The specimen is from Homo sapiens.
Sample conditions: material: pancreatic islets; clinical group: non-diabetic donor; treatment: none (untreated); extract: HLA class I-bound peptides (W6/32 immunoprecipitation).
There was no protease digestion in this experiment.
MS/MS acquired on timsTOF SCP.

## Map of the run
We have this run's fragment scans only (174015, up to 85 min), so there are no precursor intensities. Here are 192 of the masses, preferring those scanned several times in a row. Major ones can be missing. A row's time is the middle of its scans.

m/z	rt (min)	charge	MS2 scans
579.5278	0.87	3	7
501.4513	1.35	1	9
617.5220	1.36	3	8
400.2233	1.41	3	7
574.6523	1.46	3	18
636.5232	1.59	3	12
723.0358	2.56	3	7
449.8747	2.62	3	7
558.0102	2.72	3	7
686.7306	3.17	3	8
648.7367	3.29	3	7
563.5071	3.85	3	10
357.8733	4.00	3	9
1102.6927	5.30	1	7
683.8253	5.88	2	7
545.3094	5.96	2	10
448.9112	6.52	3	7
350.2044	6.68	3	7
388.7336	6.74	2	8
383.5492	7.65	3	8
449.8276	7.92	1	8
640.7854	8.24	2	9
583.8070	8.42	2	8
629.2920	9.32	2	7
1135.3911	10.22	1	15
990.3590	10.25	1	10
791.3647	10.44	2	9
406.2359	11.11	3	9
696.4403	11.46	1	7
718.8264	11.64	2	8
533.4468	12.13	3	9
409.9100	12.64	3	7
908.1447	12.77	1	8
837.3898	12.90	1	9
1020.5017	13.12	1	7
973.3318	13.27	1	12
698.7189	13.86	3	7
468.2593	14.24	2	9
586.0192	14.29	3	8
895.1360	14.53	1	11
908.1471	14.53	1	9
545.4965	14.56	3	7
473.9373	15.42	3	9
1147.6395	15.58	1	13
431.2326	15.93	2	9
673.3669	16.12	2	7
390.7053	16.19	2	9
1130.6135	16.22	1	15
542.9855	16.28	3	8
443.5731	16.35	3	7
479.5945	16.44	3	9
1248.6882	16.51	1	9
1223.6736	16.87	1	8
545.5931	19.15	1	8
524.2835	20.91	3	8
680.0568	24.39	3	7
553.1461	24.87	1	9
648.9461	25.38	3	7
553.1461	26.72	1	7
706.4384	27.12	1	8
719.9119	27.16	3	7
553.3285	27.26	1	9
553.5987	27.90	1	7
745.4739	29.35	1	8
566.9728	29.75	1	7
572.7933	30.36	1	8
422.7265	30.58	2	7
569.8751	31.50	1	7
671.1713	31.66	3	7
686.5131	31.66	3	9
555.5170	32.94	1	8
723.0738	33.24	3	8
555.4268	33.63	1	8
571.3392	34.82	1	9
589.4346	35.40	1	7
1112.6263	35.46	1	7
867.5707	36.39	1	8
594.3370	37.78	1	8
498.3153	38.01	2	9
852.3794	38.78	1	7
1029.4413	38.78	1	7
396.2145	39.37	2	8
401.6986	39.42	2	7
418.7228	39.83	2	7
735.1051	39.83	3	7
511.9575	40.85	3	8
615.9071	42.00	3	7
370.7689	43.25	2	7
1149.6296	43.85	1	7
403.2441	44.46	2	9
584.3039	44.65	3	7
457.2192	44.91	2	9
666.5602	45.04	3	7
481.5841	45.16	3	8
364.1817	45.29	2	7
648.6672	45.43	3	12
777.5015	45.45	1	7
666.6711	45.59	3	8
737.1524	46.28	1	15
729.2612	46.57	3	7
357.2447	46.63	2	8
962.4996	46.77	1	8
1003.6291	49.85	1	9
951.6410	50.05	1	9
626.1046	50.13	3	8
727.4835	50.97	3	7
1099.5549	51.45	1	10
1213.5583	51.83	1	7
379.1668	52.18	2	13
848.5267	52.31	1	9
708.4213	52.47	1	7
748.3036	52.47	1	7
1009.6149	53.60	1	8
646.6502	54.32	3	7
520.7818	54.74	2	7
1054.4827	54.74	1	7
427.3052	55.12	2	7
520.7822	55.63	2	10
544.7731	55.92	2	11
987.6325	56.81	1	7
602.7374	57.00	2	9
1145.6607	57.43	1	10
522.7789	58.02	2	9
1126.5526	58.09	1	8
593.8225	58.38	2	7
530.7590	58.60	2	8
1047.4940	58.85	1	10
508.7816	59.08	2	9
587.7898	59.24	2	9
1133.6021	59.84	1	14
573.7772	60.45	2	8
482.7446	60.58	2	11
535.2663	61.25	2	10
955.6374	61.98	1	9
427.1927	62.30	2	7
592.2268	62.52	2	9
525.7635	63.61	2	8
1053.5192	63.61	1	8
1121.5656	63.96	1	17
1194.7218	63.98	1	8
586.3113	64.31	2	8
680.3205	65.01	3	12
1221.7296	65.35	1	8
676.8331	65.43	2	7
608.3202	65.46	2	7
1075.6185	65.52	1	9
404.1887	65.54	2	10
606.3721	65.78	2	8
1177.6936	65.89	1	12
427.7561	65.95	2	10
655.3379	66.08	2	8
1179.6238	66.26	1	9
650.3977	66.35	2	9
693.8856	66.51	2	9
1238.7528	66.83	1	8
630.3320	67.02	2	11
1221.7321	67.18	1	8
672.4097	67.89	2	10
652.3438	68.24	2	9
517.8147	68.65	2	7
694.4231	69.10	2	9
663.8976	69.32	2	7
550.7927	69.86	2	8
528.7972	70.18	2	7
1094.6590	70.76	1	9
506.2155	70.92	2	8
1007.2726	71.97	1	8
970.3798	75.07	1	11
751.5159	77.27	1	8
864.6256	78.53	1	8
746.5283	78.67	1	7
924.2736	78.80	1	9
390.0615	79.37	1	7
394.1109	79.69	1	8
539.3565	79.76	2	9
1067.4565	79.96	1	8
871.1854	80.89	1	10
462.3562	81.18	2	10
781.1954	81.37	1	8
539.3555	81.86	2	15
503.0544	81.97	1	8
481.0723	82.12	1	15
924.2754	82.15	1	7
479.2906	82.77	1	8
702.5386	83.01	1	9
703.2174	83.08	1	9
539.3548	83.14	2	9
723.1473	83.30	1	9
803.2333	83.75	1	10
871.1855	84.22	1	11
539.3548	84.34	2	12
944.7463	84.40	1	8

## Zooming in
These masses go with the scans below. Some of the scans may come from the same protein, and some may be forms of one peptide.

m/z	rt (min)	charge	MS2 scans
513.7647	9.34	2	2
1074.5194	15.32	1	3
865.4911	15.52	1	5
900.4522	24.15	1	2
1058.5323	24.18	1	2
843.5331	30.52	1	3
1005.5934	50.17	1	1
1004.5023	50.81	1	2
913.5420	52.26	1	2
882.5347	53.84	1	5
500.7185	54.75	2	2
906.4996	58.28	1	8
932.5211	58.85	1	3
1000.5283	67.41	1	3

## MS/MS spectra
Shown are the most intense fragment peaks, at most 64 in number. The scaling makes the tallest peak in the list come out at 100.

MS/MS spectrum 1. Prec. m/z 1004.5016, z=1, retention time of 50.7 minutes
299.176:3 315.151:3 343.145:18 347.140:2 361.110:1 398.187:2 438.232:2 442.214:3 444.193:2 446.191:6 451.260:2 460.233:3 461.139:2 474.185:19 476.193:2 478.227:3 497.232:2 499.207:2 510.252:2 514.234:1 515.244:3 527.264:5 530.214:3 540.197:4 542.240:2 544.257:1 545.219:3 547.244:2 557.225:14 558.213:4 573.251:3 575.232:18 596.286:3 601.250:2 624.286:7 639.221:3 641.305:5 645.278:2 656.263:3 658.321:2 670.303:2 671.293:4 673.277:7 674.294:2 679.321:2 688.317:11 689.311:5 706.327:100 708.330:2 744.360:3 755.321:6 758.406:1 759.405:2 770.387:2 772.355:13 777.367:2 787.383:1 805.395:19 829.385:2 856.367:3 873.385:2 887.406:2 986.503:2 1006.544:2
Explained peaks:
478.227	y4+
706.327	y6+ +PM
805.395	y7+ +V
299.176	b3+ +AQV
527.264	b5+ +PM
641.305	b6+ +N
772.355	b7+ +M
873.385	b8+ +T
460.233	y4-H2O+
688.317	y6-H2O+
689.311	y6-NH3+
787.383	y7-H2O+
510.252	b5-NH3+
624.286	b6-NH3+
755.321	b7-NH3+
856.367	b8-NH3+
744.360	a7+
986.503	parent-H2O+
343.145	internal-PMN
347.140	internal-NMT
442.214	internal-VPMN
474.185	internal-PMNM
575.232	internal-PMNMT
Potential peptides: {"AQVPMNMTI": "99%"}
Source protein: Sideroflexin-3 (SFXN3, Q9BWM7) (or a close relative)

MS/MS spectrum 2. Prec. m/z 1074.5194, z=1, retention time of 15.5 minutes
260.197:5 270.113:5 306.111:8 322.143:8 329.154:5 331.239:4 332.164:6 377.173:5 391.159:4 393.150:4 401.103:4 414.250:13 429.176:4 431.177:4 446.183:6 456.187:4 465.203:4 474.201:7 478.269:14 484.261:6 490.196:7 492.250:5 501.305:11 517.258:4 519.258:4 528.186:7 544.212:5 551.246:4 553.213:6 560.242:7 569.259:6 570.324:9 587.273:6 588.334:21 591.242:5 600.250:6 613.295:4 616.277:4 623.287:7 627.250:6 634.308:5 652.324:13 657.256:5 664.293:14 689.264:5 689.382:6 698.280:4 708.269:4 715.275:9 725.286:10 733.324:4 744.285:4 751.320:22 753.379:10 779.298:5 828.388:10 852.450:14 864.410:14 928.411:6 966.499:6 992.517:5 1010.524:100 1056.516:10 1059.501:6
Explained peaks:
260.197	y2+ +LK
331.239	y3+ +A
478.269	y4+ +M(ox)
652.324	y6+ +SS
753.379	y7+ +T
322.143	b3+ +GTY
744.285	b7+
928.411	b9+ +AL
501.305	y5-CH4SO+
588.334	y6-CH4SO+
689.382	y7-CH4SO+
852.450	y8-CH4SO+
751.320	b8-CH4SO+
864.410	b9-CH4SO+
1010.524	parent-CH4SO+
1056.516	parent-H2O+
Potential peptides: {"GTYTSSM(ox)ALK": "90%"}
Source protein: Electrogenic sodium bicarbonate cotransporter 1 (SLC4A4, Q9Y6R1)

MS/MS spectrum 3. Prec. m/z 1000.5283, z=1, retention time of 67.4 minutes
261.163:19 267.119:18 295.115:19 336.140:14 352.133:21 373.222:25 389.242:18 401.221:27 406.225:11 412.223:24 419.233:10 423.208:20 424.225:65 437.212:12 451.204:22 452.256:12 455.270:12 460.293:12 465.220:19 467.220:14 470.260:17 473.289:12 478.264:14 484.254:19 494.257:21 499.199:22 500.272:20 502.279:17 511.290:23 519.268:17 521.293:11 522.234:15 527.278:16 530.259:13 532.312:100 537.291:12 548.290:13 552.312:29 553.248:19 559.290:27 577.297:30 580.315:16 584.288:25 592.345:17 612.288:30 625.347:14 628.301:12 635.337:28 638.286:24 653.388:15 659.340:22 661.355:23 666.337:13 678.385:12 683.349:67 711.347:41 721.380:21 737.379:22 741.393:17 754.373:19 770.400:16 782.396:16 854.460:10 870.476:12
Explained peaks:
389.242	y4+
577.297	y6+ +MG
261.163	b2+ +FL
424.225	b3+ +Y
612.288	b5+ +MG
711.347	b6+ +V
782.396	b7+ +A
559.290	y6-H2O+
584.288	a5+
Potential peptides: {"FLYMGVASL": "90%"}
Source protein: Electrogenic sodium bicarbonate cotransporter 1 (SLC4A4, Q9Y6R1) (or a close relative)

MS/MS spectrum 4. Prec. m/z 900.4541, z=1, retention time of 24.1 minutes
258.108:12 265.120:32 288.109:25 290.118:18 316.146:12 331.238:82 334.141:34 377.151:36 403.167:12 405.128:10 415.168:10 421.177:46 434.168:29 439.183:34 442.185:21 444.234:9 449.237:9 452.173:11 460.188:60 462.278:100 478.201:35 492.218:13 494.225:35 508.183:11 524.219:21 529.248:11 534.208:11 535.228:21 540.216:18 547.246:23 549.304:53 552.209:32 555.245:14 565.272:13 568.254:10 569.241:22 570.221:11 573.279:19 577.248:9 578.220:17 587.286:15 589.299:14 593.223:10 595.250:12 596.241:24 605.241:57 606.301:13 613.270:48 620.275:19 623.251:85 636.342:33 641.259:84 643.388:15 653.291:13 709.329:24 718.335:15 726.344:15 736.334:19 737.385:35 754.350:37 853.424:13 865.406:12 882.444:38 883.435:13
Relative to scan 2, the neutral mass is about 174.07 Da lighter. The peaks in common include that scan's y3+. Moved by the same mass: that scan's b7+ to 570.221 (b5+ here), b9+ to 754.350 (b7+ here).
Explained peaks:
331.238	y3+ +ALK
462.278	y4+ +M
549.304	y5+ +S
636.342	y6+ +S
737.385	y7+ +T
265.120	b2+ +YT
439.183	b4+ +SS
570.221	b5+ +M
641.259	b6+ +A
754.350	b7+ +L
421.177	b4-H2O+
552.209	b5-H2O+
623.251	b6-H2O+
736.334	b7-H2O+
613.270	a6+
726.344	a7+
882.444	parent-H2O+
883.435	parent-NH3+
290.118	internal-SMA
377.151	internal-SSMA
Potential peptides: {"YTSSMALK": "99%"}
Source protein: Electrogenic sodium bicarbonate cotransporter 1 (SLC4A4, Q9Y6R1)

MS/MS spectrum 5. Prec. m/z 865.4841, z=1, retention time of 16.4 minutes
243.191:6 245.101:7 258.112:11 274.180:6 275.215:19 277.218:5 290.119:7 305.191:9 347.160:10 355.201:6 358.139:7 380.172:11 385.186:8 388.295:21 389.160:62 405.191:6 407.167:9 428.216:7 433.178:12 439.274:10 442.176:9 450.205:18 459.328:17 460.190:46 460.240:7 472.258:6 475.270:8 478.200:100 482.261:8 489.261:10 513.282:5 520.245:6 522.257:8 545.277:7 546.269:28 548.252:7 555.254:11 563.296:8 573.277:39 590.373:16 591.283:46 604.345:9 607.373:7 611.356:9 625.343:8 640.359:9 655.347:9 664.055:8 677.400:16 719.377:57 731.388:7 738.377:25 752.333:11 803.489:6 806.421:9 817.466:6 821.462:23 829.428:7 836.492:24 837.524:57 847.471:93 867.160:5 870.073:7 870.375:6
Explained peaks:
275.215	y2+ +KK
388.295	y3+ +L
459.328	y4+ +A
590.373	y5+ +M
677.400	y6+ +S
407.167	b4+
478.200	b5+ +A
591.283	b6+ +L
719.377	b7+ +K
389.160	b4-H2O+
460.190	b5-H2O+
573.277	b6-H2O+
450.205	a5+
563.296	a6+
847.471	parent-H2O+
290.119	internal-SMA
Potential peptides: {"TSSMALKK": "99%"}
Source protein: Electrogenic sodium bicarbonate cotransporter 1 (SLC4A4, Q9Y6R1)

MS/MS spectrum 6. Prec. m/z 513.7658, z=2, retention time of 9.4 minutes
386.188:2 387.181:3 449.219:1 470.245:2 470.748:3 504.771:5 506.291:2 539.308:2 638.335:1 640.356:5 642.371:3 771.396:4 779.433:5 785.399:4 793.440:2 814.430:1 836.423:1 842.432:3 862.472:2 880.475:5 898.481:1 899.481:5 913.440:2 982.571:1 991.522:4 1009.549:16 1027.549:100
Explained peaks:
539.308	y4+
640.356	y5+ +T
771.396	y6+ +M
842.432	y7+ +A
470.245	y8++ +P
Potential peptides: {"SPAMTHRNL": "90%"}
Source protein: Electrogenic sodium bicarbonate cotransporter 1 (SLC4A4, Q9Y6R1)

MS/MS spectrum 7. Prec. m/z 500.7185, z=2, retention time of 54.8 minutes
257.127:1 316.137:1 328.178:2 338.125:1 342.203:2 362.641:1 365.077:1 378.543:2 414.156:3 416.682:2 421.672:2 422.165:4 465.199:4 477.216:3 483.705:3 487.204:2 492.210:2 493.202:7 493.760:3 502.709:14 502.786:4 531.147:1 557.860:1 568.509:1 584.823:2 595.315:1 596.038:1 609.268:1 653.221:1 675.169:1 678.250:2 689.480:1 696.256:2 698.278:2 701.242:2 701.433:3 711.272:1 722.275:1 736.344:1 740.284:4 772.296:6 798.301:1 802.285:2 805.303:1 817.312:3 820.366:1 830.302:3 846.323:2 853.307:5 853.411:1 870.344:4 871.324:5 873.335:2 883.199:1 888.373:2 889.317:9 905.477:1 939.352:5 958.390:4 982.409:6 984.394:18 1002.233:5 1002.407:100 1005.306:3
Explained peaks: no assignments
Potential peptides: no reliable match

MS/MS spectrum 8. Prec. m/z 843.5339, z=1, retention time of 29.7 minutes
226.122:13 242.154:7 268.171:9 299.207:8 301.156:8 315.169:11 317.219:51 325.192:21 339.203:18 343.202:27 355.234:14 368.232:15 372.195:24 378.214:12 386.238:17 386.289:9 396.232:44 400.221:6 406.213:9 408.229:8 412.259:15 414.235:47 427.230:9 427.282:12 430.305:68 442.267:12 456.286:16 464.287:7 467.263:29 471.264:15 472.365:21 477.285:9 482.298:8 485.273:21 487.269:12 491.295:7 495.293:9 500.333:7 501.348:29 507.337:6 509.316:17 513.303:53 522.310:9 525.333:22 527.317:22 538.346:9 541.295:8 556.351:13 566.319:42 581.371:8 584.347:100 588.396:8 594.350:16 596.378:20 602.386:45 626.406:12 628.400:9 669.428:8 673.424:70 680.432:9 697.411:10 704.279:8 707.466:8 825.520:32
Explained peaks:
317.219	y3+ +GLK
430.305	y4+ +L
501.348	y5+ +A
602.386	y6+ +T
673.424	y7+ +A
242.154	b3+ +AVA
343.202	b4+ +T
414.235	b5+ +A
527.317	b6+ +L
584.347	b7+ +G
697.411	b8+ +L
299.207	y3-H2O+
325.192	b4-H2O+
396.232	b5-H2O+
509.316	b6-H2O+
566.319	b7-H2O+
386.238	a5+
556.351	a7+
669.428	a8+
825.520	parent-H2O+
355.234	internal-ALGL
Potential peptides: {"AVATALGLK": "99%"}
Source protein: Sideroflexin-3 (SFXN3, Q9BWM7)

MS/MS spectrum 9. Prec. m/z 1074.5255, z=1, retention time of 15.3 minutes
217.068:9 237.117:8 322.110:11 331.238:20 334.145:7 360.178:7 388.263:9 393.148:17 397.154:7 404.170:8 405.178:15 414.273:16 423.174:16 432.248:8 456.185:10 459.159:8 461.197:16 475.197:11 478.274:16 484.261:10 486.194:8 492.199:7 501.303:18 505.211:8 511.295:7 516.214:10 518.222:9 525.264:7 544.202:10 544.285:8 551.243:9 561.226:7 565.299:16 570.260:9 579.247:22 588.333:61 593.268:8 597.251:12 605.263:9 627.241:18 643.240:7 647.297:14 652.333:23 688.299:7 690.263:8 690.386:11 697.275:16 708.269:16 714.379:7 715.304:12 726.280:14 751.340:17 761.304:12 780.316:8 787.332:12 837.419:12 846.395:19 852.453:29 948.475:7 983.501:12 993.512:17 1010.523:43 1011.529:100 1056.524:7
The same precursor as scan 2 and at about the same time. Shared peaks include scan 2's y3+, y4+ and y6+.
Explained peaks:
331.238	y3+ +ALK
478.274	y4+ +M(ox)
565.299	y5+ +S
652.333	y6+ +S
423.174	b4+
597.251	b6+ +SS
414.273	y4-CH4SO+
501.303	y5-CH4SO+
588.333	y6-CH4SO+
852.453	y8-CH4SO+
492.199	b5-H2O+
579.247	b6-H2O+
726.280	b7-H2O+
1010.523	parent-CH4SO+
1056.524	parent-H2O+
Potential peptides: {"GTYTSSM(ox)ALK": "90%"}
Source protein: Electrogenic sodium bicarbonate cotransporter 1 (SLC4A4, Q9Y6R1)

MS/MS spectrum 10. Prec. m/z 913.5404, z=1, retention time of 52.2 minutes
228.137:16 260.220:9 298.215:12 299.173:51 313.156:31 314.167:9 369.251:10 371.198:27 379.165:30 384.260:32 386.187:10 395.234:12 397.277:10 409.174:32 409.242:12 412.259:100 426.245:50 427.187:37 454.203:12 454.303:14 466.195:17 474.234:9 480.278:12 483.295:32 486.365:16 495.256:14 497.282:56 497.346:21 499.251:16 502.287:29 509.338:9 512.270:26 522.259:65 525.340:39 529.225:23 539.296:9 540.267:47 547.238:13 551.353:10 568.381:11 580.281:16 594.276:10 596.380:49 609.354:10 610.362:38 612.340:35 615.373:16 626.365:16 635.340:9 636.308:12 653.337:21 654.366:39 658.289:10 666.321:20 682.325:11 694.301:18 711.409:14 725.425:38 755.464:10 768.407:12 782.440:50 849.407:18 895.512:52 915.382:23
Explained peaks:
502.287	y5+
615.373	y6+ +L
228.137	b2+ +VQ
299.173	b3+ +A
412.259	b4+ +L
525.340	b5+ +I
596.380	b6+ +A
725.425	b7+ +E
782.440	b8+ +G
371.198	y4-H2O+
395.234	b4-NH3+
384.260	a4+
497.346	a5+
568.381	a6+
895.512	parent-H2O+
298.215	internal-ALI
314.167	internal-IAE
369.251	internal-ALIA
Potential peptides: {"VQALIAEGI": "98%"}
Source protein: Cytoplasmic dynein 1 heavy chain 1 (DYNC1H1, Q14204)

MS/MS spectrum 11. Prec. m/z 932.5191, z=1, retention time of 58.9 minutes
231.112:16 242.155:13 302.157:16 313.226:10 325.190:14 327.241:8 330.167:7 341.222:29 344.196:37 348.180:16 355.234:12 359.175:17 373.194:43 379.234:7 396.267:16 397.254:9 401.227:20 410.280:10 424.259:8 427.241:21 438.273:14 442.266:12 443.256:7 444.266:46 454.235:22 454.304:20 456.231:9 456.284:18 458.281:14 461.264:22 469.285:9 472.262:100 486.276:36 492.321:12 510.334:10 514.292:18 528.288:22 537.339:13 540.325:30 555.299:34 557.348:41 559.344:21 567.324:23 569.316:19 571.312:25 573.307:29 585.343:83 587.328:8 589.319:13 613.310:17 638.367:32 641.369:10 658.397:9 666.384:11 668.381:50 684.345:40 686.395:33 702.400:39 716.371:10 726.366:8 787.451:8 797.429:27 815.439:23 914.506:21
Explained peaks:
348.180	y3+ +TEV
461.264	y4+ +L
589.319	y6+ +GA
702.400	y7+ +L
231.112	b2+ +VM
344.196	b3+ +L
401.227	b4+ +G
472.262	b5+ +A
585.343	b6+ +L
686.395	b7+ +T
815.439	b8+ +E
330.167	y3-H2O+
443.256	y4-H2O+
514.292	y5-H2O+
571.312	y6-H2O+
454.235	b5-H2O+
567.324	b6-H2O+
668.381	b7-H2O+
797.429	b8-H2O+
444.266	a5+
557.348	a6+
658.397	a7+
787.451	a8+
914.506	parent-H2O+
242.155	internal-LGA
302.157	internal-MLG
355.234	internal-LGAL
373.194	internal-MLGA
Potential peptides: {"VMLGALTEV": "99%"}
Source protein: Electrogenic sodium bicarbonate cotransporter 1 (SLC4A4, Q9Y6R1)

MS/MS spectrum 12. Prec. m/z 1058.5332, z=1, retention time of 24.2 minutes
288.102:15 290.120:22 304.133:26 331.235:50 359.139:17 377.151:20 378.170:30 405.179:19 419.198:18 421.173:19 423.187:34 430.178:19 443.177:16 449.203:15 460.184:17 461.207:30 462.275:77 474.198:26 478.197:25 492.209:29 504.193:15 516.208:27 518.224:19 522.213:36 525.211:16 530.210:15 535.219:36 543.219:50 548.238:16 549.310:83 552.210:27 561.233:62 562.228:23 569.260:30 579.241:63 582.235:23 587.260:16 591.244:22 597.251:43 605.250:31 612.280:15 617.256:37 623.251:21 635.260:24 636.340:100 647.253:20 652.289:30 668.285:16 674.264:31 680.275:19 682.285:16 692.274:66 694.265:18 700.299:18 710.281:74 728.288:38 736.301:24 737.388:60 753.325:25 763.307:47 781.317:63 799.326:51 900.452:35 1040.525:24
Relative to scan 2, the neutral mass is about 15.99 Da lighter. Recurring here: scan 2's y3+. Shifted by that mass: that scan's b7+ to 728.288, y4+ to 462.275, y6+ to 636.340, y7+ to 737.388.
Explained peaks:
331.235	y3+ +ALK
462.275	y4+ +M
549.310	y5+ +S
636.340	y6+ +S
737.388	y7+ +T
900.452	y8+ +Y
423.187	b4+
597.251	b6+ +SS
728.288	b7+ +M
799.326	b8+ +A
492.209	b5-H2O+
579.241	b6-H2O+
710.281	b7-H2O+
781.317	b8-H2O+
569.260	a6+
700.299	a7+
290.120	internal-SMA
377.151	internal-SSMA
Potential peptides: {"GTYTSSMALK": "99%"}
Source protein: Electrogenic sodium bicarbonate cotransporter 1 (SLC4A4, Q9Y6R1)

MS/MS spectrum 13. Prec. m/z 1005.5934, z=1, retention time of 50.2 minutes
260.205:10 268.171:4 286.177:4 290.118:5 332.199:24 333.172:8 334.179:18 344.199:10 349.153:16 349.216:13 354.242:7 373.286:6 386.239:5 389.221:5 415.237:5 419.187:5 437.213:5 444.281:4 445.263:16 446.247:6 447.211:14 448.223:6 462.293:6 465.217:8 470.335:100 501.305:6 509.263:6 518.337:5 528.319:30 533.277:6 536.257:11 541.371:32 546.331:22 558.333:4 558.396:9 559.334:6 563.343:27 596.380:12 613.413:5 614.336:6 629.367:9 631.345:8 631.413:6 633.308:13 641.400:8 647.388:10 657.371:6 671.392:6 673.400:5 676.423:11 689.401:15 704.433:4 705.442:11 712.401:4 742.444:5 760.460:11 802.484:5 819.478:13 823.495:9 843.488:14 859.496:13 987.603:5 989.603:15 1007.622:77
Explained peaks:
260.205	y2+ +LK
373.286	y3+ +I
470.335	y4+ +P
541.371	y5+ +A
819.478	y7+ +FM
334.179	b3+ +SVF
465.217	b4+ +M
536.257	b5+ +A
633.308	b6+ +P
859.496	b8+ +IL
447.211	b4-H2O+
Potential peptides: {"SVFMAPILK": "99%"}
Source protein: Electrogenic sodium bicarbonate cotransporter 1 (SLC4A4, Q9Y6R1)

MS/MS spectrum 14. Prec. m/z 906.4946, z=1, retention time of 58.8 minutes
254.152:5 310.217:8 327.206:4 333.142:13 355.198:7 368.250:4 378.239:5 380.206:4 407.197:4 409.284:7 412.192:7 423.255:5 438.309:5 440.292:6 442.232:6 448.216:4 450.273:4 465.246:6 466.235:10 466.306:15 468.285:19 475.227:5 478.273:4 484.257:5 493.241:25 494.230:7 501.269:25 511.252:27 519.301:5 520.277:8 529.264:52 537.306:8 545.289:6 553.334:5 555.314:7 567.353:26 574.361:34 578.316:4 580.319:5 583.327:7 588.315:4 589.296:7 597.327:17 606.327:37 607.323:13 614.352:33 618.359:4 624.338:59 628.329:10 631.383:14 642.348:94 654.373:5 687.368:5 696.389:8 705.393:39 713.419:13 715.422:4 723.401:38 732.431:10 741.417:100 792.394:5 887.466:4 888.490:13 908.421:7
Explained peaks:
378.239	y3+ +LVF
574.361	y5+ +PV
631.383	y6+ +G
732.431	y7+ +T
333.142	b4+
529.264	b6+ +PV
642.348	b7+ +L
741.417	b8+ +V
511.252	b6-H2O+
624.338	b7-H2O+
723.401	b8-H2O+
501.269	a6+
614.352	a7+
713.419	a8+
888.490	parent-H2O+
254.152	internal-GPV
310.217	internal-PVL
355.198	internal-TGPV
409.284	internal-PVLV
Potential peptides: {"SSTGPVLVF": "99%"}
Source protein: Electrogenic sodium bicarbonate cotransporter 1 (SLC4A4, Q9Y6R1) (or a close relative)

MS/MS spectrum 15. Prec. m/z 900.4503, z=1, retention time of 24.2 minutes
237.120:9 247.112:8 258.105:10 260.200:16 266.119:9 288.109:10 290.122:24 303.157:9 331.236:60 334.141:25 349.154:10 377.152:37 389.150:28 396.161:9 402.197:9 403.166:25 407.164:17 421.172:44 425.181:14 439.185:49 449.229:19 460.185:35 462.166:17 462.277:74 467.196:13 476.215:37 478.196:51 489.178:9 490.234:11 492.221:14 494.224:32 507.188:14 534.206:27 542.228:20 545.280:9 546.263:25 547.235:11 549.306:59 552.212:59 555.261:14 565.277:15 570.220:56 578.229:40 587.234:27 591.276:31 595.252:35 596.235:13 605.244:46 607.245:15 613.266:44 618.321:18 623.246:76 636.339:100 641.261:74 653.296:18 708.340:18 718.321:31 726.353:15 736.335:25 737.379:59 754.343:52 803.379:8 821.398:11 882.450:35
Same precursor as scan 4 and at about the same time. Recurring here: that scan's b5+, b6+, b7+, y3+, y4+, y5+, y6+ and y7+.
Explained peaks:
260.200	y2+ +LK
331.236	y3+ +A
462.277	y4+ +M
549.306	y5+ +S
636.339	y6+ +S
737.379	y7+ +T
439.185	b4+
570.220	b5+ +M
641.261	b6+ +A
754.343	b7+ +L
618.321	y6-H2O+
421.172	b4-H2O+
552.212	b5-H2O+
623.246	b6-H2O+
736.335	b7-H2O+
237.120	a2+
542.228	a5+
613.266	a6+
726.353	a7+
882.450	parent-H2O+
290.122	internal-SMA
377.152	internal-SSMA
407.164	internal-TSSM
Potential peptides: {"YTSSMALK": "99%"}
Source protein: Electrogenic sodium bicarbonate cotransporter 1 (SLC4A4, Q9Y6R1)

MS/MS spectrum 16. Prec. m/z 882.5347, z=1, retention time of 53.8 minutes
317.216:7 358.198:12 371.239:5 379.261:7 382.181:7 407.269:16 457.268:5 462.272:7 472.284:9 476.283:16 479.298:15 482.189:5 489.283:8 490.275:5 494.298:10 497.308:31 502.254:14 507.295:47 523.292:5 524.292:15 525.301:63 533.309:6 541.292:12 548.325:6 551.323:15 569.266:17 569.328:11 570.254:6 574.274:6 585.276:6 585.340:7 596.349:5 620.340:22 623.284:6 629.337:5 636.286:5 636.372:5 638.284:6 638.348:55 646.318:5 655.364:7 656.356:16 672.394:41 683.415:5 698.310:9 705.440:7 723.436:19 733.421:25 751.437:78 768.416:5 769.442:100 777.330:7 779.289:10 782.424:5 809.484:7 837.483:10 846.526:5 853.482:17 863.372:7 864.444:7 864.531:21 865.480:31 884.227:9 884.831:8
Explained peaks:
476.283	y5+
672.394	y7+ +PV
769.442	y8+ +P
407.269	b4+
494.298	b5+ +S
551.323	b6+ +G
638.348	b7+ +S
751.437	b8+ +I
371.239	y4-H2O+
533.309	b6-H2O+
620.340	b7-H2O+
733.421	b8-H2O+
723.436	a8+
864.531	parent-H2O+
865.480	parent-NH3+
541.292	internal-PVSGSI
Potential peptides: {"LPPVSGSII": "99%"}
Source protein: Cytoplasmic dynein 1 heavy chain 1 (DYNC1H1, Q14204)

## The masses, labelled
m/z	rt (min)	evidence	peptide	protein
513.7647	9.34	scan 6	SPAMTHRNL	SLC4A4
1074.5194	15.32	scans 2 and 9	GTYTSSM(ox)ALK	SLC4A4
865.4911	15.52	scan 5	TSSMALKK	SLC4A4
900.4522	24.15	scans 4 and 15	YTSSMALK	SLC4A4
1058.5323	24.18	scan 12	GTYTSSMALK	SLC4A4
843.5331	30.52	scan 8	AVATALGLK	SFXN3
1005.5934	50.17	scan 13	SVFMAPILK	SLC4A4
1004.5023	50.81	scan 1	AQVPMNMTI	SFXN3 (or a close relative)
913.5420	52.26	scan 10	VQALIAEGI	DYNC1H1
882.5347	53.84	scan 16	LPPVSGSII	DYNC1H1
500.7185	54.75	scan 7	not assigned	-
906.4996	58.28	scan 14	SSTGPVLVF	SLC4A4 (or a close relative)
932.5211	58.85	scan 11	VMLGALTEV	SLC4A4
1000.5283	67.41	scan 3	FLYMGVASL	SLC4A4 (or a close relative)

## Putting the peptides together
- Scans 1 and 8: 2 peptides of Sideroflexin-3 (SFXN3, Q9BWM7). These scans cover residues 94-102 and 157-165 of its 321 residues. 1 of the peptides could also come from a close relative.
- Scans 2, 3, 4, 5, 6, 9, 11, 12, 13, 14 and 15: 8 peptides of Electrogenic sodium bicarbonate cotransporter 1 (SLC4A4, Q9Y6R1). These scans cover residues 245-253, 309-317, 527-535, 702-712, 890-898 and 909-917 of its 1079 residues. 2 of the peptides could also come from a close relative.
- Scans 10 and 16: 2 peptides of Cytoplasmic dynein 1 heavy chain 1 (DYNC1H1, Q14204). These scans cover residues 641-649 and 812-820 of its 4646 residues.